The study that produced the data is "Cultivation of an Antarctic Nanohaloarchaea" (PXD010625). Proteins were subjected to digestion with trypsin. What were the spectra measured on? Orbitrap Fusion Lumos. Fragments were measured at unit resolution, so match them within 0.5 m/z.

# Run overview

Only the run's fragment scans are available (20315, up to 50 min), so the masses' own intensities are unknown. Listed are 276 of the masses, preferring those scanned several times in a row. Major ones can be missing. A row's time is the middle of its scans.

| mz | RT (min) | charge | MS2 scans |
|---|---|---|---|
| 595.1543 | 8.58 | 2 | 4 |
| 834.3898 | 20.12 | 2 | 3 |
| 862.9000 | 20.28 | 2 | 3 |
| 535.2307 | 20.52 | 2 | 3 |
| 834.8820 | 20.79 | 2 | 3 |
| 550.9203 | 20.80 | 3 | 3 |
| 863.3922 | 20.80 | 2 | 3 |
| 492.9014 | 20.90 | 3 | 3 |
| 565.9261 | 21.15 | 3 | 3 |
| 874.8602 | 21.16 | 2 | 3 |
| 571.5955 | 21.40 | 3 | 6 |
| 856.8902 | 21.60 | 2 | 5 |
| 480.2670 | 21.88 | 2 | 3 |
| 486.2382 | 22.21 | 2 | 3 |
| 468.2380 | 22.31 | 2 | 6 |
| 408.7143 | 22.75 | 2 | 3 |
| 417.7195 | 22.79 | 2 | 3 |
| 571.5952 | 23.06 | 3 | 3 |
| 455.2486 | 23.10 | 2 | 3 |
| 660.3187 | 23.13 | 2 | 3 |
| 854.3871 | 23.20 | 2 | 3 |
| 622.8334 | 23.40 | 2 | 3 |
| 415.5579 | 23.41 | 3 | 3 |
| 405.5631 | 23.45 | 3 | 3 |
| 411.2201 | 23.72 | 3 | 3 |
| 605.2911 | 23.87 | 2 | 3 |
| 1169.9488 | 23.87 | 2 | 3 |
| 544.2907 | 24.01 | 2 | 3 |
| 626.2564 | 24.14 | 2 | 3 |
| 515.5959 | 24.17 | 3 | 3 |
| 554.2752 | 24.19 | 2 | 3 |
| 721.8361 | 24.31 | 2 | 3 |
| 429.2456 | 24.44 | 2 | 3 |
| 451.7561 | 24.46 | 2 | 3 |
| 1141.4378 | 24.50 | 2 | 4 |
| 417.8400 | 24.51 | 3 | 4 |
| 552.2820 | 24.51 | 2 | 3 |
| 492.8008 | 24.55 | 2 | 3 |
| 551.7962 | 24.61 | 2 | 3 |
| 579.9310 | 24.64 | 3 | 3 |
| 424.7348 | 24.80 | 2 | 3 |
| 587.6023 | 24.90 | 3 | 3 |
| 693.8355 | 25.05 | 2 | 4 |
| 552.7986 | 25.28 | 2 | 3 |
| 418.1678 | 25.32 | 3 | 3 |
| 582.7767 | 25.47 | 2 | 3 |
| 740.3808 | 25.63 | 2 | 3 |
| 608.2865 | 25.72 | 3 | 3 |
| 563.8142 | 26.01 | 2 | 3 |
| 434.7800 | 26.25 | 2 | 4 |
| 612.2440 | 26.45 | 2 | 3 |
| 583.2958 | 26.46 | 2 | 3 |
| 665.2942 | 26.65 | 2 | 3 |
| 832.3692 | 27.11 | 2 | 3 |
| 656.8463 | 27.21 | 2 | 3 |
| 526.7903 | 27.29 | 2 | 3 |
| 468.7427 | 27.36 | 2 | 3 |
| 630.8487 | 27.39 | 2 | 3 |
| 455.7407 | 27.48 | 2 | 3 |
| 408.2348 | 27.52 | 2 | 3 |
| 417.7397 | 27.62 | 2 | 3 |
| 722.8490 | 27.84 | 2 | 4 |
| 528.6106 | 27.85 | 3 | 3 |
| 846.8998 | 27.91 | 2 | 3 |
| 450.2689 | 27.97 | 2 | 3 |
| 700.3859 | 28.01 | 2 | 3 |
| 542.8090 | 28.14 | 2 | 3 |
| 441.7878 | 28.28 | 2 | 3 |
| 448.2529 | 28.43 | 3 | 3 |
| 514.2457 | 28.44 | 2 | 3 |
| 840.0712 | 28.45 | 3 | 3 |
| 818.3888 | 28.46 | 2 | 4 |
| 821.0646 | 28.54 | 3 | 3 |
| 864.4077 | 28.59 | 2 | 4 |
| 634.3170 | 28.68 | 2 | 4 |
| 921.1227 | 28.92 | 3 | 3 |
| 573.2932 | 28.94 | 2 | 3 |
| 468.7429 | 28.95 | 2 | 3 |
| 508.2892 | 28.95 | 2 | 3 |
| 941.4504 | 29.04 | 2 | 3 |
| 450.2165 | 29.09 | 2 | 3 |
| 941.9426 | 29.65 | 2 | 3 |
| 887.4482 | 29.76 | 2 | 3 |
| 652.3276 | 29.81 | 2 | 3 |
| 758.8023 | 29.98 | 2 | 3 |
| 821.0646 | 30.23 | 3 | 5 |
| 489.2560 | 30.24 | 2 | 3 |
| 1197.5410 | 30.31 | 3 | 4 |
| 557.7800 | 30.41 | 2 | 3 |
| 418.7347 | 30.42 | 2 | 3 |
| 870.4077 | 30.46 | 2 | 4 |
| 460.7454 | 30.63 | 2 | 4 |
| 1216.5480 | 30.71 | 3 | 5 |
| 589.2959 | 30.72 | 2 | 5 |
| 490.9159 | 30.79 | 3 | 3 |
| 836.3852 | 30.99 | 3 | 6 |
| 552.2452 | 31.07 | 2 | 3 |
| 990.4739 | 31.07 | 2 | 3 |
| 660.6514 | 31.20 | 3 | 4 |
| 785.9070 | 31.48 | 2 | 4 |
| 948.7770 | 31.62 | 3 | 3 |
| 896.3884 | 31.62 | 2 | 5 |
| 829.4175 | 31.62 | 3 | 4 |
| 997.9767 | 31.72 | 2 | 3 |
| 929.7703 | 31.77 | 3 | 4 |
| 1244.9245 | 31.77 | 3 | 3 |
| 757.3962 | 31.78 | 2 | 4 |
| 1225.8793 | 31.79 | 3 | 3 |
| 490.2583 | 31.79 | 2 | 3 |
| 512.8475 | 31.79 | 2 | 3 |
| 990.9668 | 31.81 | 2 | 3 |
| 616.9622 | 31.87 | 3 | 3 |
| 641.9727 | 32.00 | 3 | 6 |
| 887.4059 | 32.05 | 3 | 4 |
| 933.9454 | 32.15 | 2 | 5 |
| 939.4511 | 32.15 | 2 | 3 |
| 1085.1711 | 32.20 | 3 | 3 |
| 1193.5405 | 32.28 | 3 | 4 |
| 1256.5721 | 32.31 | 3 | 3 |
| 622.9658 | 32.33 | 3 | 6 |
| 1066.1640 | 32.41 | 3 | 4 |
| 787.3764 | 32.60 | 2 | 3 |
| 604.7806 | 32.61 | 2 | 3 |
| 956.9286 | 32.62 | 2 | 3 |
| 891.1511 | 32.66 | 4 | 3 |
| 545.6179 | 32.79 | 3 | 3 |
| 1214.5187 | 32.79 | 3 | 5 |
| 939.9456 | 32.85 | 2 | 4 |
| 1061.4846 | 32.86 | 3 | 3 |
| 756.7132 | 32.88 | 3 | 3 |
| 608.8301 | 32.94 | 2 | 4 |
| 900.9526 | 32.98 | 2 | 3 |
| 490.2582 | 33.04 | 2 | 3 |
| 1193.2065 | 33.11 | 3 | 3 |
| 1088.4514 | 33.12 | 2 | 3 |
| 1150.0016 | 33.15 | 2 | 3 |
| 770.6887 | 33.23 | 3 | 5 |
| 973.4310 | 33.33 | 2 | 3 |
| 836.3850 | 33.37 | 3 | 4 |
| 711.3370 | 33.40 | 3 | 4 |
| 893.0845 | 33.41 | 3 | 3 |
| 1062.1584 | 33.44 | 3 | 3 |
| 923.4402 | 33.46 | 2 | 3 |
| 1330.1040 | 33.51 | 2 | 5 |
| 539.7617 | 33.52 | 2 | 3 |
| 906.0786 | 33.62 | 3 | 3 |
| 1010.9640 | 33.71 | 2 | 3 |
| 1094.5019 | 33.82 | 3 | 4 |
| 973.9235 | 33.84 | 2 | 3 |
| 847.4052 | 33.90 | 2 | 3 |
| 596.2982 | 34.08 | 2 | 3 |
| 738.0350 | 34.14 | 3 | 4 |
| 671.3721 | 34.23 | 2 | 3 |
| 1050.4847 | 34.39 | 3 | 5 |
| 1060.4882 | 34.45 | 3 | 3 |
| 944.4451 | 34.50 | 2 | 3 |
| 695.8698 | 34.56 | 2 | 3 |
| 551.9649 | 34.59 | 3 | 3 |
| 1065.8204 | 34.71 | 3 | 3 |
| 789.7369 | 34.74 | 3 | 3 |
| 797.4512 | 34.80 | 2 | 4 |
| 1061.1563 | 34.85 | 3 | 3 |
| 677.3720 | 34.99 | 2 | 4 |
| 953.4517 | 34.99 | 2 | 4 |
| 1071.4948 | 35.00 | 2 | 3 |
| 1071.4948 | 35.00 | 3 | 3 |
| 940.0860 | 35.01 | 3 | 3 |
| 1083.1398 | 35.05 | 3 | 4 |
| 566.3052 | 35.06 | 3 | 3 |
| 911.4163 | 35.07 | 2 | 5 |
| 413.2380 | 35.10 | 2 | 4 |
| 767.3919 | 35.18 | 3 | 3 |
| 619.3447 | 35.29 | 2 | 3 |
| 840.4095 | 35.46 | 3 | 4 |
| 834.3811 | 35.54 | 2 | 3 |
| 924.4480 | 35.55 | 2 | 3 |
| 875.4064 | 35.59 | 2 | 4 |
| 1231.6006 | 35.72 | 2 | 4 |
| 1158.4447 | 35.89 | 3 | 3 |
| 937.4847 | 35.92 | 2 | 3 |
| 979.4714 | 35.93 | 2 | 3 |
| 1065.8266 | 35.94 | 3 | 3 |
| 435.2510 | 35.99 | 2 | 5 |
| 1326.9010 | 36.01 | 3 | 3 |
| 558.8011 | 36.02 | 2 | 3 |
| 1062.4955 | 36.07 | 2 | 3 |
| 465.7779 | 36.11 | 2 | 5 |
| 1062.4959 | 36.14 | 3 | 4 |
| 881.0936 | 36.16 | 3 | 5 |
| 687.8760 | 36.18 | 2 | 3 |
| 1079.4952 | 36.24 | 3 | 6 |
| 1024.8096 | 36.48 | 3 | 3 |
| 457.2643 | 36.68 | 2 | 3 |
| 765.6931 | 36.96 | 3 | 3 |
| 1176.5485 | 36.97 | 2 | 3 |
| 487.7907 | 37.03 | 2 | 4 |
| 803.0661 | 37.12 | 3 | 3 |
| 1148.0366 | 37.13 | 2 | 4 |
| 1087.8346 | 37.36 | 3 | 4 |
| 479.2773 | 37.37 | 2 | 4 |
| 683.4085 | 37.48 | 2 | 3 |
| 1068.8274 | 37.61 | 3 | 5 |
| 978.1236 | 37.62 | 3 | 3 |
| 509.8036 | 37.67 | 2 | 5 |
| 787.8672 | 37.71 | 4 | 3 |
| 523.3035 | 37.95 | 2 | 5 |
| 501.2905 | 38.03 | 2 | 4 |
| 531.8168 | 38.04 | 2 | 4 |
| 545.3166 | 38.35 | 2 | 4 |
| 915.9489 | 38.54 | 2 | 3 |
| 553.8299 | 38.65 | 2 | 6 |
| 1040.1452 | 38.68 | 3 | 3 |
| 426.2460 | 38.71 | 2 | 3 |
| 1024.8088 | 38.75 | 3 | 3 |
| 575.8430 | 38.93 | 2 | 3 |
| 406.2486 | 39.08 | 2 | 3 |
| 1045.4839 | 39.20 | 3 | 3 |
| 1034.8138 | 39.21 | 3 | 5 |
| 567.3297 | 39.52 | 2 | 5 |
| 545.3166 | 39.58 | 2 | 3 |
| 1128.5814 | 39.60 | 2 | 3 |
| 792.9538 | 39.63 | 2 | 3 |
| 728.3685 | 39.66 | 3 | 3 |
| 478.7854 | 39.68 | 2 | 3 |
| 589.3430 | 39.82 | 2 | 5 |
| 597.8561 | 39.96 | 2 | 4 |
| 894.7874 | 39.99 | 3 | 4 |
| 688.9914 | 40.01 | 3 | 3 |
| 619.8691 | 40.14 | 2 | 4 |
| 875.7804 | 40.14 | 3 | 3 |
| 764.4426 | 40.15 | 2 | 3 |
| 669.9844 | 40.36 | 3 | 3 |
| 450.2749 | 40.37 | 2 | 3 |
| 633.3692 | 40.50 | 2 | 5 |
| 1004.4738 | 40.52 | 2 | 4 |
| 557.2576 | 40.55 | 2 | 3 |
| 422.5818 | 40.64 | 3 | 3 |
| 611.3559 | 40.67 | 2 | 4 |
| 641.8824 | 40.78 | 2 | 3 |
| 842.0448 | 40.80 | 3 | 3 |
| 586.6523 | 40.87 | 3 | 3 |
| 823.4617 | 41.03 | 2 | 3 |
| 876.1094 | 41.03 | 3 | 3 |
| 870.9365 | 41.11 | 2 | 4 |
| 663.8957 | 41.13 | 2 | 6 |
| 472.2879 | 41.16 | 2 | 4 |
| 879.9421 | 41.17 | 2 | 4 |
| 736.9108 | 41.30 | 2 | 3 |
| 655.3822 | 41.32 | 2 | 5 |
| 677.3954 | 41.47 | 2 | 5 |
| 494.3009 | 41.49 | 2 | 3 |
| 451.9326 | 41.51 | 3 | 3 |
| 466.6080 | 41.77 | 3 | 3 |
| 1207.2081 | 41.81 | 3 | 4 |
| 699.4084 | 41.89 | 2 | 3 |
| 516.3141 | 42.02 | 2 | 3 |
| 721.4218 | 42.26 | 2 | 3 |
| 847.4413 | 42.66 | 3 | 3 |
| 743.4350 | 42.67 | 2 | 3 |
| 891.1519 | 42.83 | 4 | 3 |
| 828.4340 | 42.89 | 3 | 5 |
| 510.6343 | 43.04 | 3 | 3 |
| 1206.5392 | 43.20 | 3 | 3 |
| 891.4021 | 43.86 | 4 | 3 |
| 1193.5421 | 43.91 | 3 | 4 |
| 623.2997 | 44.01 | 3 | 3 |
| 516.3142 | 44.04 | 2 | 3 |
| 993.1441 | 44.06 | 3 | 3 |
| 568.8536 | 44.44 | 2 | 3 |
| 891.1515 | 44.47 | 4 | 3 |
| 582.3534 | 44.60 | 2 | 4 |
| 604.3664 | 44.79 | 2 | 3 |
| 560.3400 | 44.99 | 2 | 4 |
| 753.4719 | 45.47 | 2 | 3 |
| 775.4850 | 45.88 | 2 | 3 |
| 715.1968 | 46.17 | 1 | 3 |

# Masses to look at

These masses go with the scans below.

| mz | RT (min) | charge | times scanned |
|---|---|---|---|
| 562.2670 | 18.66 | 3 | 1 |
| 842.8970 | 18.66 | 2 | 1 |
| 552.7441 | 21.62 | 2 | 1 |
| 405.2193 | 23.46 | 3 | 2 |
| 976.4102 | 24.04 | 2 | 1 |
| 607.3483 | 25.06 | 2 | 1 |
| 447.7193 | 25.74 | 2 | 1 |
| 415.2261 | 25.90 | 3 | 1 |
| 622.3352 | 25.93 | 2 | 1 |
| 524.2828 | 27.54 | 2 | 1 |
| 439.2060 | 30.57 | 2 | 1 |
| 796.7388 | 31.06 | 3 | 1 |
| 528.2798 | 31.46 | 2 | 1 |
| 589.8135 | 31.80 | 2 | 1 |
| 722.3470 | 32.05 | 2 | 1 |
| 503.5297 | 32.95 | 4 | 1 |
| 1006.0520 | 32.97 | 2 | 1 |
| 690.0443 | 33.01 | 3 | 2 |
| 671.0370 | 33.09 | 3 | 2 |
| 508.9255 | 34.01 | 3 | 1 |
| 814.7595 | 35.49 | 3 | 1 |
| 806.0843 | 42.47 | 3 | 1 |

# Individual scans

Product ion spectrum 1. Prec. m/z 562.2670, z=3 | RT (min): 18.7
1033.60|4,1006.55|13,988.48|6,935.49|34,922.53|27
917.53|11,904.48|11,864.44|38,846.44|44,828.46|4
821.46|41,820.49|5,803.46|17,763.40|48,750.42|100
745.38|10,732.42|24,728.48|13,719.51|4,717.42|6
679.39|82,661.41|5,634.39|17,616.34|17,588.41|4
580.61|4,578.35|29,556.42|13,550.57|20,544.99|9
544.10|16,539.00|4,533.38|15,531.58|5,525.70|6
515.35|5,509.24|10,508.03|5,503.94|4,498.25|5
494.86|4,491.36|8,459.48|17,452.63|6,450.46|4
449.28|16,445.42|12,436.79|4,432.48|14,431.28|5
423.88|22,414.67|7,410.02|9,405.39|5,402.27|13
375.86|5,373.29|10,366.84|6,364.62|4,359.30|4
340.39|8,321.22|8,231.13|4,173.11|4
Best hit: KSSTETETAATEQSSK
Conf.: 99%
Not ruled out: none found
Peak annotations: 750.42 y7 | 679.39 y6 | 763.40 b7 | 846.44 b8-H2O | 821.46 y8 | 864.44 b8 | 935.49 b9 | 578.35 y5 | 922.53 y9 | 732.42 y7-H2O | 423.88 b8-H2O 2+ | 616.34 b6-H2O | 459.48 b9-H2O 2+ | 803.46 y8-H2O | 634.39 b6 | 449.28 y4 | 533.38 b5 | 556.42 precursor-H2O 3+ | 402.27 y8-H2O 2+ | 1006.55 b10 | 904.48 y9-H2O | 917.53 b9-H2O | 745.38 b7-H2O | 321.22 y3 | 340.39 y6 2+ | 717.42 b14-H2O 2+ | 988.48 b10-H2O | 375.86 y7 2+ | 515.35 b5-H2O | 431.28 y4-H2O | 661.41 y6-H2O | 450.46 y4 isotope | 494.86 b10-H2O 2+ | 503.94 b10 2+

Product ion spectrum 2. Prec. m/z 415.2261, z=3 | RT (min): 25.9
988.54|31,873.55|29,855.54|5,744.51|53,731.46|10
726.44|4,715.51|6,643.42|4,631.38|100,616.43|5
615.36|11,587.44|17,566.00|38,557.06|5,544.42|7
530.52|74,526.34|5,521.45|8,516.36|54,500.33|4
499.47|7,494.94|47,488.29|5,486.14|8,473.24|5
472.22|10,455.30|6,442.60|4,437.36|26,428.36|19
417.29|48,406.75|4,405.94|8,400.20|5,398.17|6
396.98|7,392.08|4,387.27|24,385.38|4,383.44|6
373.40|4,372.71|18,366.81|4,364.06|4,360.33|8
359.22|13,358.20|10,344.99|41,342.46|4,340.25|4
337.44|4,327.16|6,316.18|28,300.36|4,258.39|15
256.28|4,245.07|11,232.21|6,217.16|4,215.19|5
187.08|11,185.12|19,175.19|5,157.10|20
Best hit: LAADELDVGKGR
Conf.: 99%
Not ruled out: none found
Peak annotations: 631.38 y6 | 530.52 y10 2+ | 516.36 y5 | 744.51 y7 | 417.29 y4 | 494.94 y9 2+ | 566.00 y11 2+ | 988.54 y9 | 873.55 y8 | 316.18 y6 2+ | 437.36 y8 2+ | 157.10 y1-H2O or a2 | 428.36 y8-H2O 2+ | 185.12 b2 | 372.71 y7 2+ | 472.22 a5 | 521.45 y10-H2O 2+ | 232.21 y2 | 175.19 y1 | 215.19 y2-NH3 | 855.54 y8-H2O | 726.44 y7-H2O | 256.28 b3

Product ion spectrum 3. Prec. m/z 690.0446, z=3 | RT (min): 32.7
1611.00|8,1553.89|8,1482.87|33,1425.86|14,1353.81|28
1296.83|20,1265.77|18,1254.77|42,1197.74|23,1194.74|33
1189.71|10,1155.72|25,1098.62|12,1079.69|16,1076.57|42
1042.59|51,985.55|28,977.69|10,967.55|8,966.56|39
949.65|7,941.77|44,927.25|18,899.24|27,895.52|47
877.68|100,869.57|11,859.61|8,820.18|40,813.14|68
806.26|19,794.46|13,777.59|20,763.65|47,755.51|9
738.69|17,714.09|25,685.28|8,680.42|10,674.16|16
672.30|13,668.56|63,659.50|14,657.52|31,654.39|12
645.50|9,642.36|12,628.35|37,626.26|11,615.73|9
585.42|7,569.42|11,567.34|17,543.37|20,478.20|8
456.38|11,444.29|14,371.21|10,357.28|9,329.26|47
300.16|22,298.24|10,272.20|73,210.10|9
Best hit: SVKEVVLPFD(cam)RLPGSDPR
Conf.: 55%
Not ruled out: SVKEVVLPFDRLPGSD(cam)PR 15%; another sequence or form 30%
Peak annotations (first sequence): 877.68 y15 2+ | 272.20 y2 | 813.14 y14 2+ | 763.65 y13 2+ | 941.77 y16 2+ | 628.35 y6 | 657.52 y11 2+ | 899.24 b16 2+ | 714.09 y12 2+ | 543.37 b5 | 444.29 b4 | 642.36 b6 | 371.21 y7 2+ | 298.24 b3-NH3 | 357.28 y9 3+ | 755.51 b7 | 585.42 y15 3+

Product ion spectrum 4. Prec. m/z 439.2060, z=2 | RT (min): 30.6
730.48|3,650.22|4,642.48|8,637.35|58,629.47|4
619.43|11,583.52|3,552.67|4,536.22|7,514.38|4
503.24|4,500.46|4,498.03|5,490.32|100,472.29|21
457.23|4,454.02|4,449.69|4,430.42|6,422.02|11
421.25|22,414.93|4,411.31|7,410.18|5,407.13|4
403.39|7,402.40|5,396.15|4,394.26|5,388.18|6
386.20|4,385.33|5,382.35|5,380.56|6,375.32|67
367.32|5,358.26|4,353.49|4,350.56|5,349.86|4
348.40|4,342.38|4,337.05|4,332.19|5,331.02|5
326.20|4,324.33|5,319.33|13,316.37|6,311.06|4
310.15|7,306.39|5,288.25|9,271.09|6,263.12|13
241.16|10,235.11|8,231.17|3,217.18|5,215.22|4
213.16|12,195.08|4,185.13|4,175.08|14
Best hit: (pyro)-QEFDSIR
Conf.: 99%
Not ruled out: none found
Peak annotations: 490.32 y4 | 375.32 y3 | 637.35 y5 | 472.29 y4-H2O | 175.08 y1 | 319.33 y5 2+ | 213.16 a2 | 619.43 y5-H2O | 241.16 b2 | 288.25 y2 | 388.18 b3 | 358.26 y3-NH3 | 503.24 b4

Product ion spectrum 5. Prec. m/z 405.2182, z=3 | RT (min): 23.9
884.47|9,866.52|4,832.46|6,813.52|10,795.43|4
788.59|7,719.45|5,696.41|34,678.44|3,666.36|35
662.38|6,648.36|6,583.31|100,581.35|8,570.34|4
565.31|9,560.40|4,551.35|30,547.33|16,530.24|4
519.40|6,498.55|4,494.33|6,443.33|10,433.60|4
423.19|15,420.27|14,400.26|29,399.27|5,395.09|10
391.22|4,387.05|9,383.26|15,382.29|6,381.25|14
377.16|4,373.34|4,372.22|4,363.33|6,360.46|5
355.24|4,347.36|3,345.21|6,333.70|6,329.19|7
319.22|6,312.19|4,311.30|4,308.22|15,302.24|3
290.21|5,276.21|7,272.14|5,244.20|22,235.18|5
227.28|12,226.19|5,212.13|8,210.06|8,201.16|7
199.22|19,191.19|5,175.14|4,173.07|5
Best hit: KAEAFDGLHPK as its M+1 isotope
Conf.: 99%
Not ruled out: none found
Peak annotations: 666.36 y6 | 551.35 y5 | 400.26 b4 | 244.20 y2 | 547.33 b5 | 383.26 b4-NH3 | 381.25 y3 | 813.52 y7 | 884.47 y8 | 329.19 b3 | 276.21 y5 2+ | 832.46 b8 | 662.38 b6 | 333.70 y6 2+ | 494.33 y4 | 719.45 b7 | 226.19 y2-H2O | 312.19 b3-NH3 | 866.52 y8-H2O

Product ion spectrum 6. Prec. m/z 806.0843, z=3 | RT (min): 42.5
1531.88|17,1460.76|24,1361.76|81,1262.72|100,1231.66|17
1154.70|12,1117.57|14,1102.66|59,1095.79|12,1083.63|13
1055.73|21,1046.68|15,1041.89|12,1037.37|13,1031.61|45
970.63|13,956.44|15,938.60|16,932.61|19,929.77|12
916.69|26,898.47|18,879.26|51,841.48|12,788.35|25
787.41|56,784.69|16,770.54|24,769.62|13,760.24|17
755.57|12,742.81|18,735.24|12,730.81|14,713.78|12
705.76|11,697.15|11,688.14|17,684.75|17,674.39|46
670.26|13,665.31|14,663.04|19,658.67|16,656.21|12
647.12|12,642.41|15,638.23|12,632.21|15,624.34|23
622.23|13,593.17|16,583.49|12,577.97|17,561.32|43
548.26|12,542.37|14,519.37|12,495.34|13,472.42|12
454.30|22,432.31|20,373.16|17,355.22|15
Best hit: ATVTVSTPGAAVVC(cam)ADELLESAVR
Conf.: 99%
Not ruled out: none found
Peak annotations: 1262.72 y11 | 1361.76 y12 | 1102.66 y10 | 787.41 y7 | 879.26 y17 2+ | 674.39 y6 | 1031.61 y9 | 561.32 y5 | 916.69 y8 | 788.35 y7 isotope | 770.54 y7-NH3 | 1460.76 y13 | 454.30 b5-H2O | 1055.73 b12 | 432.31 y4 | 577.97 b13 2+ | 373.16 b4 | 1531.88 y14 | 938.60 b11-H2O | 355.22 b4-H2O | 642.41 b7-H2O | 956.44 b11 | 730.81 y13 2+ | 519.37 b12-H2O 2+ | 929.77 y18 2+ | 1154.70 b13 | 472.42 b5

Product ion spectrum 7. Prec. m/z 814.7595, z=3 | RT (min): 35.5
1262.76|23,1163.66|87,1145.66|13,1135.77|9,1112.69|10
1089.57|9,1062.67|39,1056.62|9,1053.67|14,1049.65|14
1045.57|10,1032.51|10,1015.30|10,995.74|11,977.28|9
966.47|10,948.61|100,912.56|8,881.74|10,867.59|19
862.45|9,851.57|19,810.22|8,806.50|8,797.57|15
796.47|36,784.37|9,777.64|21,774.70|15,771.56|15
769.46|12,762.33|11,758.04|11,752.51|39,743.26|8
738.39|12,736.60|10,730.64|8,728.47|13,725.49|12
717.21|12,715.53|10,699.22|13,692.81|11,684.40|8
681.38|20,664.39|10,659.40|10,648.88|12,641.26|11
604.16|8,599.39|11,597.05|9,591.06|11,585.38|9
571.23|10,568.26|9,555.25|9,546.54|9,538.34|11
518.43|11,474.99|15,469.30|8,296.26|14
Best hit: ITVPNGDLANNAVTNPVAYETLR
Conf.: 99%
Not ruled out: none found
Peak annotations: 948.61 y8 | 1163.66 y10 | 1062.67 y9 | 752.51 y6 | 796.47 b16 2+ | 1262.76 y11 | 681.38 y5 | 851.57 y7 | 474.99 y8 2+ | 296.26 b3-H2O | 1145.66 y10-H2O | 518.43 y4 | 591.06 b12 2+ | 995.74 b10 | 664.39 y5-NH3 | 1045.57 y9-NH3 | 881.74 b18 2+ | 546.54 b11-H2O 2+

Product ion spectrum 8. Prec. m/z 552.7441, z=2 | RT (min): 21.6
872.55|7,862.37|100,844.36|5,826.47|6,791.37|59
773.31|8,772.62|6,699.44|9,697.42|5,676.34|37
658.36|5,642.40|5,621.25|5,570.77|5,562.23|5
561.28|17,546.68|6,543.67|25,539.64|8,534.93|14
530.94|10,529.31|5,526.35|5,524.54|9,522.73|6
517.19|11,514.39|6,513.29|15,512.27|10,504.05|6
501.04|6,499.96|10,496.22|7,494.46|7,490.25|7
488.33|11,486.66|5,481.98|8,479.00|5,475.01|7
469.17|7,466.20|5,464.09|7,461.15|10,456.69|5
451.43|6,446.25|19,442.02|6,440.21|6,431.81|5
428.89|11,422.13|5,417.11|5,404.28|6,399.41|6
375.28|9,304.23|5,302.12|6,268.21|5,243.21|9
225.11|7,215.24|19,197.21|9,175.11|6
Best hit: ELADDDAAER
Conf.: 99%
Not ruled out: none found
Peak annotations: 862.37 y8 | 791.37 y7 | 676.34 y6 | 543.67 precursor-H2O 2+ | 215.24 a2 | 446.25 y4 | 561.28 y5 | 488.33 y9 2+ | 375.28 y3 | 243.21 b2 | 225.11 b2-H2O | 175.11 y1 | 304.23 y2 | 562.23 y5 isotope | 658.36 y6-H2O | 844.36 y8-H2O

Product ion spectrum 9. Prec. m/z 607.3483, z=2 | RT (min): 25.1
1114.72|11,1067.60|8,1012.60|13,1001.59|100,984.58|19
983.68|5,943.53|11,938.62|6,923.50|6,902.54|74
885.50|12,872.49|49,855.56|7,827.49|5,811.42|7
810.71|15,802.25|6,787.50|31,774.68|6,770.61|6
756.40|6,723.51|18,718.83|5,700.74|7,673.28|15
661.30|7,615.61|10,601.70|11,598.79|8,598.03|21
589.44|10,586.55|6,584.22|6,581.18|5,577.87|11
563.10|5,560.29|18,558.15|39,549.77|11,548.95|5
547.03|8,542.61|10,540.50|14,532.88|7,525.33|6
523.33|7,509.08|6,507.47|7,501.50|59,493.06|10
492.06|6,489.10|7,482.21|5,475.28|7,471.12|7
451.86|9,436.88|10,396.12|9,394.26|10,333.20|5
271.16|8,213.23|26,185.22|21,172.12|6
Best hit: VLVDNLQREK
Conf.: 99%
Not ruled out: none found
Peak annotations: 1001.59 y8 | 902.54 y7 | 501.50 y8 2+ | 558.15 y9 2+ | 787.50 y6 | 213.23 b2 | 185.22 a2 | 984.58 y8-NH3 | 560.29 y4 | 885.50 y7-NH3 | 1114.72 y9 | 394.26 y6 2+ | 451.86 y7 2+ | 1067.60 b9 | 523.33 b5-H2O | 938.62 b8 | 983.68 y8-H2O

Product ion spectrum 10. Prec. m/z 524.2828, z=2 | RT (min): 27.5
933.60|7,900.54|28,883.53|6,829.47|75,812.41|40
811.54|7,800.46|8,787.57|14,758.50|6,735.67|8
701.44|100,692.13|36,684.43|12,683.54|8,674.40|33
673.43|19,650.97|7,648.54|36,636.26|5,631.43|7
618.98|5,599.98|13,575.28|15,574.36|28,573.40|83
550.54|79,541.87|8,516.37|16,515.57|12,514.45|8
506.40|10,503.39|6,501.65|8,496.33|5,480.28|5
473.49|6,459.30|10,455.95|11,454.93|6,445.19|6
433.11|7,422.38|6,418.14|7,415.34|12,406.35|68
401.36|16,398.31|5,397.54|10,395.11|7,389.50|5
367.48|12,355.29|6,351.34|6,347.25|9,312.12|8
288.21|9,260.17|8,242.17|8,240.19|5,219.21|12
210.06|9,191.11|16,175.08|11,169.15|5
Best hit: FAQQGDLIR
Conf.: 99%
Not ruled out: none found
Peak annotations: 701.44 y6 | 573.40 y5 | 829.47 y7 | 574.36 y5 isotope | 900.54 y8 | 516.37 y4 | 191.11 a2 | 401.36 y3 | 684.43 y6-NH3 | 515.57 precursor-H2O 2+ | 415.34 y7 2+ | 219.21 b2 | 175.08 y1 | 347.25 b3 | 288.21 y2 | 811.54 y7-H2O | 883.53 y8-NH3 | 351.34 y6 2+

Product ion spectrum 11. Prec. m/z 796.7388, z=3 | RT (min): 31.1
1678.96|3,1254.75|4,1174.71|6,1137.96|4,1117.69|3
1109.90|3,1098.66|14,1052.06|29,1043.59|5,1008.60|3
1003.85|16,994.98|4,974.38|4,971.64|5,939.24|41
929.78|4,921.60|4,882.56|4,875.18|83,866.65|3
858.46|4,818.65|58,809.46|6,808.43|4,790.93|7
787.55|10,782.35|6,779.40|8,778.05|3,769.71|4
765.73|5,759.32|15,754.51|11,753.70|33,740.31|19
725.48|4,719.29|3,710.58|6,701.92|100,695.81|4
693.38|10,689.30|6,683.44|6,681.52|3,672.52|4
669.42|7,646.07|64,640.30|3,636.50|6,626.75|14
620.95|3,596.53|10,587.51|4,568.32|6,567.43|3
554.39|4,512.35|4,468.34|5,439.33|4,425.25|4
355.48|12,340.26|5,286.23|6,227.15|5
Best hit: unassigned

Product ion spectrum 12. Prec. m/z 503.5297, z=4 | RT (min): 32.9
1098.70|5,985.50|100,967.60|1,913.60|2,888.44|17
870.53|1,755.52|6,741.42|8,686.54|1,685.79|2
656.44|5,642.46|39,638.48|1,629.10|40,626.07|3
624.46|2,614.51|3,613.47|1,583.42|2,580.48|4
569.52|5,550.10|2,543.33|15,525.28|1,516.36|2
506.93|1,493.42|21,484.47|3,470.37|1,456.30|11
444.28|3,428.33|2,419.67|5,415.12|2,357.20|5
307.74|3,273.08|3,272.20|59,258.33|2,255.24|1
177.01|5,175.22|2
Best hit: SVKEVVLPFDRLPGSDPR
Conf.: 99%
Not ruled out: none found
Peak annotations: 272.20 y2 | 629.10 y11 2+ | 642.46 b6 | 543.33 b5 | 456.30 y4-H2O or b12-H2O 3+ | 741.42 y7 | 755.52 b7 | 419.67 y11 3+ | 580.48 y10 2+ | 614.51 a6 | 444.28 b4 | 624.46 b6-H2O | 175.22 y1

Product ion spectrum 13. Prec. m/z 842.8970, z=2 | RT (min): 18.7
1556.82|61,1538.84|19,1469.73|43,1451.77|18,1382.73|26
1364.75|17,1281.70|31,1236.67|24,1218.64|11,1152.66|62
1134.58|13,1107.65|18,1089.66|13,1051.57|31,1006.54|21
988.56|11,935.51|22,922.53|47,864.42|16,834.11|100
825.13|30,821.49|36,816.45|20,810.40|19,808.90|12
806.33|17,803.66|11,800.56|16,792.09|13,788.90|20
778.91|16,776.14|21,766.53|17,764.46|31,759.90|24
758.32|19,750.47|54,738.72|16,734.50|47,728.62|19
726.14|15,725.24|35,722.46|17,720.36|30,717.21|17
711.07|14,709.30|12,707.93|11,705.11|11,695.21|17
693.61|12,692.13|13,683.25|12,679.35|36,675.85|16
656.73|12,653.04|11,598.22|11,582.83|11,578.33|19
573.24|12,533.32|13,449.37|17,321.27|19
Same neutral mass as scan 1, in a different charge state and at about the same time. Recurring here: scan 1's b10, y3, y4, y5, y6, y7, y8 and y9.
Best hit: KSSTETETAATEQSSK
Conf.: 99%
Not ruled out: none found
Peak annotations: 834.11 precursor-H2O 2+ | 1152.66 y11 | 1556.82 y15 | 750.47 y7 | 922.53 y9 | 1469.73 y14 | 679.35 y6 | 821.49 y8 | 1051.57 y10 | 1281.70 y12 | 1382.73 y13 | 1236.67 b12 | 935.51 b9 | 1006.54 b10 | 578.33 y5 | 1538.84 b15 | 321.27 y3 | 1451.77 b14 | 1107.65 b11 | 1364.75 b13 | 449.37 y4 | 864.42 b8 | 778.91 y15 2+ | 692.13 y13 2+ | 533.32 b5 | 1134.58 y11-H2O | 1089.66 b11-H2O | 988.56 b10-H2O | 1218.64 b12-H2O

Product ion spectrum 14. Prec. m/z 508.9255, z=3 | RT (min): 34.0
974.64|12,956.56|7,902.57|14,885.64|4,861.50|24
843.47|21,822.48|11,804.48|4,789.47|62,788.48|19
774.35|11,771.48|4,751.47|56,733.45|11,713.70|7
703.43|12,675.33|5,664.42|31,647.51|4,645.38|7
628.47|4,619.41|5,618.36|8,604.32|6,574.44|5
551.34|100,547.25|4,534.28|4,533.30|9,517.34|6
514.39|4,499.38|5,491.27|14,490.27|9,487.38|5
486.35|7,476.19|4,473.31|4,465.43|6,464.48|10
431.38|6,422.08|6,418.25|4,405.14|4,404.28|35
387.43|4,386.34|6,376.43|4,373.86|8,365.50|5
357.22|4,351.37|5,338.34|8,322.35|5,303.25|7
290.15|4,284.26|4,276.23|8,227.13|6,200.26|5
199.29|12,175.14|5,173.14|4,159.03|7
Best hit: VKEC(cam)WASLFTQR
Conf.: 99%
Not ruled out: none found
Peak annotations: 551.34 y4 | 751.47 y6 | 404.28 y3 | 664.42 y5 | 861.50 b7 | 843.47 b7-H2O | 974.64 b8 | 703.43 b5 | 822.48 y7 | 774.35 b6 | 733.45 y6-H2O | 533.30 y4-H2O | 276.23 y4 2+ | 303.25 y2 | 956.56 b8-H2O | 431.38 b7 2+ | 517.34 b4 | 386.34 y3-H2O | 499.38 b4-H2O | 175.14 y1 | 376.43 y6 2+ | 405.14 y3 isotope | 357.22 b3 | 804.48 y7-H2O

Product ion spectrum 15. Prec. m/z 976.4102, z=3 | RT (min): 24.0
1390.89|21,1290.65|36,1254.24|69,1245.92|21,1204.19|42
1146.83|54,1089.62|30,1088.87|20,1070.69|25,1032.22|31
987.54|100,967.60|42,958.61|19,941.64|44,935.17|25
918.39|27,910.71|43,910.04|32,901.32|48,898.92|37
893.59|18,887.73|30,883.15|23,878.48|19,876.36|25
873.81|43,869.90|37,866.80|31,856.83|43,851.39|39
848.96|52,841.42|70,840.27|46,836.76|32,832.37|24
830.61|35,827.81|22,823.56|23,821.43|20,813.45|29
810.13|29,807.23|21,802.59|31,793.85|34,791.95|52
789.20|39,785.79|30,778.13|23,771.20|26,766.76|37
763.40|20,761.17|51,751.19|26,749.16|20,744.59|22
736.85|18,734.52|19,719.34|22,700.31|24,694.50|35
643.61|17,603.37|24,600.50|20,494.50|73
Best hit: FGGSATDDNEDSGATDTSPDPTADASGGRR
Conf.: 99%
Not ruled out: none found
Peak annotations: 987.54 y10 | 494.50 y10 2+ | 1146.83 y23 2+ | 967.60 y20 2+ | 1204.19 y24 2+ | 789.20 y8 | 694.50 y14 2+ | 910.04 y19 2+ | 836.76 y25 3+ | 802.59 y16 2+ | 1032.22 y21 2+ | 866.80 y18 2+ | 751.19 b8 | 771.20 b16 2+ or y8-H2O | 603.37 y6 | 700.31 y7-H2O | 1390.89 y29 2+ | 600.50 y12 2+ | 821.43 b17 2+ | 1088.87 y22 2+ | 958.61 y20-H2O 2+

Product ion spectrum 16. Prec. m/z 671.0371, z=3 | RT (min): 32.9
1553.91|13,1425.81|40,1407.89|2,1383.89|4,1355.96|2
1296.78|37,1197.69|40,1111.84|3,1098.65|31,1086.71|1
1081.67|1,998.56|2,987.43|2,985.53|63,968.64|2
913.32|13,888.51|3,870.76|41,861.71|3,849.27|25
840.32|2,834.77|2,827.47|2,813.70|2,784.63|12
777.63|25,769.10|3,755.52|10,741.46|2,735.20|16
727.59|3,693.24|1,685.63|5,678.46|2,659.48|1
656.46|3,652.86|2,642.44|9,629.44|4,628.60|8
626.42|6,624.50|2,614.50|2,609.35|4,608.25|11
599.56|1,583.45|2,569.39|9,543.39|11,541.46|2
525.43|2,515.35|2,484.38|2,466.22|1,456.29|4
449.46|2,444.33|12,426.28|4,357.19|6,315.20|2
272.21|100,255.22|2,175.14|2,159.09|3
The same neutral mass as scan 12, at another charge and at about the same time. Shared peaks include that scan's b4, b5, b6, b7, y1, y2 and y7.
Best hit: SVKEVVLPFDRLPGSDPR
Conf.: 99%
Not ruled out: none found
Peak annotations: 272.21 y2 | 870.76 b16 2+ | 849.27 y15 2+ | 735.20 y13 2+ | 913.32 y16 2+ | 784.63 y14 2+ | 444.33 b4 | 543.39 b5 | 755.52 b7 | 642.44 b6 | 628.60 y11 2+ or y6 | 685.63 y12 2+ | 456.29 y4-H2O | 1383.89 b12 | 426.28 b4-H2O | 159.09 a2 | 861.71 b16-H2O 2+ | 727.59 a7 | 741.46 y7 | 175.14 y1 | 315.20 b3 | 515.35 a5

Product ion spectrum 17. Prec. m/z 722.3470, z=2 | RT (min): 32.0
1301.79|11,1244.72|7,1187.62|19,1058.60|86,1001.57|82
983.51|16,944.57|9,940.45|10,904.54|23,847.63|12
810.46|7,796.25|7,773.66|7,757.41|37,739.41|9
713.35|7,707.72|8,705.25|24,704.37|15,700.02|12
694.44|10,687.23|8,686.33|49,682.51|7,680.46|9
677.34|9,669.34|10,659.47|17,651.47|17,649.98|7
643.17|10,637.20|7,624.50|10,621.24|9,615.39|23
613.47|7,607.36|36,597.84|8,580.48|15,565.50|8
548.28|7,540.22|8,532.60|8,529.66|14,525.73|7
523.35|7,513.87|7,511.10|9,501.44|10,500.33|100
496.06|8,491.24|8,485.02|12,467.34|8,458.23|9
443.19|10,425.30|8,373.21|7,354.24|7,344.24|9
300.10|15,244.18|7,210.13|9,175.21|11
Best hit: AAGGEGPFAADPLDR
Conf.: 99%
Not ruled out: none found
Peak annotations: 500.33 y4 | 1058.60 y10 | 1001.57 y9 | 686.33 y6 | 757.41 y7 | 615.39 y5 | 904.54 y8 | 1187.62 y11 | 651.47 y13 2+ | 983.51 y9-H2O | 1301.79 y13 | 175.21 y1 | 669.34 b8-H2O or y6-NH3 | 443.19 b6 | 739.41 y7-H2O | 944.57 b11 | 687.23 y6 isotope | 425.30 b6-H2O | 540.22 b7 | 523.35 b7-NH3 | 1244.72 y12 | 713.35 precursor-H2O 2+

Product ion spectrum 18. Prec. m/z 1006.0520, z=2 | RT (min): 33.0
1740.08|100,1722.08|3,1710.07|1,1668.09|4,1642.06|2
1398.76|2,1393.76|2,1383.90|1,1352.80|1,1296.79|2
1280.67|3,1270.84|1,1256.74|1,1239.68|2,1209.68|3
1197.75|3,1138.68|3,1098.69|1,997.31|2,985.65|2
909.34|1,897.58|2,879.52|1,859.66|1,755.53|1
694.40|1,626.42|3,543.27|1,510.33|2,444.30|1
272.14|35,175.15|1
The same neutral mass as scan 16, at another charge and at about the same time. Shared peaks include that scan's b4, b7, b12, y1 and y2.
Best hit: SVKEVVLPFDRLPGSDPR
Conf.: 90%
Not ruled out: none found
Peak annotations: 1740.08 b16 | 272.14 y2 | 1722.08 b16-H2O | 897.58 y8 | 1239.68 y11-NH3 | 755.53 b7 | 1270.84 b11 | 175.15 y1 | 1383.90 b12 | 444.30 b4

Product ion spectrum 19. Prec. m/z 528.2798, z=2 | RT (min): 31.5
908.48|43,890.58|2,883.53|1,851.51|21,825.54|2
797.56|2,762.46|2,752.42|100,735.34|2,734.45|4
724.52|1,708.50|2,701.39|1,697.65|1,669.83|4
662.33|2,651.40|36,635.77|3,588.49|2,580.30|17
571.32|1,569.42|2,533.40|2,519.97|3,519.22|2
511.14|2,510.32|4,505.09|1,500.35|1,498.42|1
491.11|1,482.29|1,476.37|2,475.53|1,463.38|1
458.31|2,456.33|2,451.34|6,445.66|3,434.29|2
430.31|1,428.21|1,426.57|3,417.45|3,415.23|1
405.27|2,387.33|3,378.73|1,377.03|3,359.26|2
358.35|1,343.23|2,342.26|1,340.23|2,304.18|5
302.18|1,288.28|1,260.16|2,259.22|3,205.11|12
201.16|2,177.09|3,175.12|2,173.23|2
Best hit: FGVTAEYLR
Conf.: 99%
Not ruled out: none found
Peak annotations: 752.42 y6 | 908.48 y8 | 651.40 y5 | 851.51 y7 | 580.30 y4 | 205.11 b2 | 451.34 y3 | 304.18 b3 | 734.45 y6-H2O | 387.33 b4-H2O | 177.09 a2 | 405.27 b4 | 890.58 y8-H2O | 175.12 y1 | 476.37 b5

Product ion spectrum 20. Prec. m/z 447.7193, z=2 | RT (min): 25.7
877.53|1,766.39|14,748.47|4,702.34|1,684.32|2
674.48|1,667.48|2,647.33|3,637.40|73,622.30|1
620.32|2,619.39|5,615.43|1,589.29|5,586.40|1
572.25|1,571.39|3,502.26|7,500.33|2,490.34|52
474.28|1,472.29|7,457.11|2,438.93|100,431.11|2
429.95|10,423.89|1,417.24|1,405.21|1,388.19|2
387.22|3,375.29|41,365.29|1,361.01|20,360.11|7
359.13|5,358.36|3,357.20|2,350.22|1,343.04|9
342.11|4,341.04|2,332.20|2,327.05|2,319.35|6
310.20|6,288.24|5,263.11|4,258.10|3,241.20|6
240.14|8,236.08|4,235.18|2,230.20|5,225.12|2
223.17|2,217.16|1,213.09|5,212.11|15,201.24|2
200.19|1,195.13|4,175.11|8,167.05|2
Against scan 4, this peptide measures about 17.03 Da heavier. The peaks in common include scan 4's y1, y2, y3, y4, y5 and y5 2+. Moved by the same mass: scan 4's b2 to 258.10.
Best hit: QEFDSIR
Conf.: 99%
Not ruled out: none found
Peak annotations: 438.93 precursor-H2O 2+ | 637.40 y5 | 490.34 y4 | 375.29 y3 | 766.39 y6 | 175.11 y1 | 240.14 b2-H2O | 502.26 b4-H2O | 472.29 y4-H2O | 319.35 y5 2+ | 589.29 b5-H2O | 230.20 a2 | 619.39 y5-H2O | 288.24 y2 | 748.47 y6-H2O | 387.22 b3-H2O | 258.10 b2

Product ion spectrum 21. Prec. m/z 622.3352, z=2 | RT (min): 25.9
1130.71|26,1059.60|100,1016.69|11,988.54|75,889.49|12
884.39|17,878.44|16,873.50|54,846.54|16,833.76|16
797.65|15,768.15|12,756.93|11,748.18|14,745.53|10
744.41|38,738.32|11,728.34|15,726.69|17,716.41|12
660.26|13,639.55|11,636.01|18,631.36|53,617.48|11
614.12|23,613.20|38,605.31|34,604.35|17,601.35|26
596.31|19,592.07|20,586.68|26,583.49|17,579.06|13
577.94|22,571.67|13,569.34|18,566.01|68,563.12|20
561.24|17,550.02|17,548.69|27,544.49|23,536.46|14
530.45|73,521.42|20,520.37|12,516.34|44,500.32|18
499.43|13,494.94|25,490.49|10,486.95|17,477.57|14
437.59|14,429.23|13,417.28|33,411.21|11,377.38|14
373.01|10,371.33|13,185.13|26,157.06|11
Same neutral mass as scan 2, in a different charge state and at about the same time. The peaks in common include scan 2's y5, y6, y7, y8, y9, y9 2+, y10 2+ and y11 2+.
Best hit: LAADELDVGKGR
Conf.: 99%
Not ruled out: none found
Peak annotations: 1059.60 y10 | 988.54 y9 | 530.45 y10 2+ | 566.01 y11 2+ | 873.50 y8 | 631.36 y6 | 516.34 y5 | 744.41 y7 | 613.20 precursor-H2O 2+ | 417.28 y4 | 185.13 b2 | 1130.71 y11 | 494.94 y9 2+ | 500.32 b5 | 884.39 b9 | 728.34 b7 | 371.33 b4 | 157.06 a2 or y1-H2O | 745.53 y7 isotope

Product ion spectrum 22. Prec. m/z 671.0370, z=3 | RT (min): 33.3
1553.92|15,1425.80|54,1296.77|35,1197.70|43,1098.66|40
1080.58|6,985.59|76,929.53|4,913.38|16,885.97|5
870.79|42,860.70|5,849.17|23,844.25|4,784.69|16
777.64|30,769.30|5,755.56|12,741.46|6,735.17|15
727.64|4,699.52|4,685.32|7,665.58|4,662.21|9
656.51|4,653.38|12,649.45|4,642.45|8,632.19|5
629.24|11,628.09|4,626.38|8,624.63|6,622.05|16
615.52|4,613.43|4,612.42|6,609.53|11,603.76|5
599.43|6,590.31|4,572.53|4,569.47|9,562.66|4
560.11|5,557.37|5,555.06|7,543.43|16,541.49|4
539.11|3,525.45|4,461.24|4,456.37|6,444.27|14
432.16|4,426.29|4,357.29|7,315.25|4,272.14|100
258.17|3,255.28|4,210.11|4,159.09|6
Same neutral mass as scan 18, at another charge and at about the same time. Shared peaks include that scan's b4, b7 and y2.
Best hit: SVKEVVLPFDRLPGSDPR
Conf.: 98%
Not ruled out: none found
Peak annotations: 272.14 y2 | 870.79 b16 2+ | 849.17 y15 2+ | 784.69 y14 2+ | 913.38 y16 2+ | 543.43 b5 | 735.17 y13 2+ | 444.27 b4 | 755.56 b7 | 629.24 y11 2+ | 642.45 b6 | 159.09 a2 | 741.46 y7 | 426.29 b4-H2O | 525.45 b5-H2O | 255.28 y2-NH3 | 315.25 b3

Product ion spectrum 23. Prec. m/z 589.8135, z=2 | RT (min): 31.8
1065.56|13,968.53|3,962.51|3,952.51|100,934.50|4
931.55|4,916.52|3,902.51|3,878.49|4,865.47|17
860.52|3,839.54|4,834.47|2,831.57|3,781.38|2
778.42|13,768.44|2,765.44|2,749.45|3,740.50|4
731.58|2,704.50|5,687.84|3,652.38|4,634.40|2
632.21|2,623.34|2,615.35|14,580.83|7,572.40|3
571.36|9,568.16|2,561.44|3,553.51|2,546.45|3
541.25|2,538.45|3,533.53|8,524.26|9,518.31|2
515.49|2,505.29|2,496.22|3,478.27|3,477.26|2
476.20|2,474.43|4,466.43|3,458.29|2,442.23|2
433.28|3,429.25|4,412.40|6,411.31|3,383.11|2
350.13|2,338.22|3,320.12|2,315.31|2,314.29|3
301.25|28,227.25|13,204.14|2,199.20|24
Best hit: LLSSYWQPGK
Conf.: 99%
Not ruled out: none found
Peak annotations: 952.51 y8 | 301.25 y3 | 199.20 a2 | 865.47 y7 | 615.35 y5 | 1065.56 y9 | 227.25 b2 | 778.42 y6 | 524.26 y9-H2O 2+ | 533.53 y9 2+ | 580.83 precursor-H2O 2+ | 934.50 y8-H2O | 878.49 b7 | 429.25 y4 | 411.31 y4-H2O | 314.29 b3 | 433.28 y7 2+ | 860.52 b7-H2O | 204.14 y2

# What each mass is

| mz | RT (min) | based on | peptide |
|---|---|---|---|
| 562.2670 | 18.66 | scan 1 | KSSTETETAATEQSSK |
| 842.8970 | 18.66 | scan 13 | KSSTETETAATEQSSK |
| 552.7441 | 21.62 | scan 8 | ELADDDAAER |
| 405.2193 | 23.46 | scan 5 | KAEAFDGLHPK as its M+1 isotope |
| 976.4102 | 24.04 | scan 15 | FGGSATDDNEDSGATDTSPDPTADASGGRR |
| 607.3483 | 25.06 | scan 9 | VLVDNLQREK |
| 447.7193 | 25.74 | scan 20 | QEFDSIR |
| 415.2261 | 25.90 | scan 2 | LAADELDVGKGR |
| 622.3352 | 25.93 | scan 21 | LAADELDVGKGR |
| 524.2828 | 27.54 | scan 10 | FAQQGDLIR |
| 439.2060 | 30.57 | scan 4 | (pyro)-QEFDSIR |
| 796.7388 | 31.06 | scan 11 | unknown |
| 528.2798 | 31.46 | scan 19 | FGVTAEYLR |
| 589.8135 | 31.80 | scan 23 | LLSSYWQPGK |
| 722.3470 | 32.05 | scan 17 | AAGGEGPFAADPLDR |
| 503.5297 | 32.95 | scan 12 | SVKEVVLPFDRLPGSDPR |
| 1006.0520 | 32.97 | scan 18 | SVKEVVLPFDRLPGSDPR |
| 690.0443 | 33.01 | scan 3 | SVKEVVLPFD(cam)RLPGSDPR (uncertain) |
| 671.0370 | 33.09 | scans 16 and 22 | SVKEVVLPFDRLPGSDPR |
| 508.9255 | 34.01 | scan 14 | VKEC(cam)WASLFTQR |
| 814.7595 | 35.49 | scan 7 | ITVPNGDLANNAVTNPVAYETLR |
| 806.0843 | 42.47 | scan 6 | ATVTVSTPGAAVVC(cam)ADELLESAVR |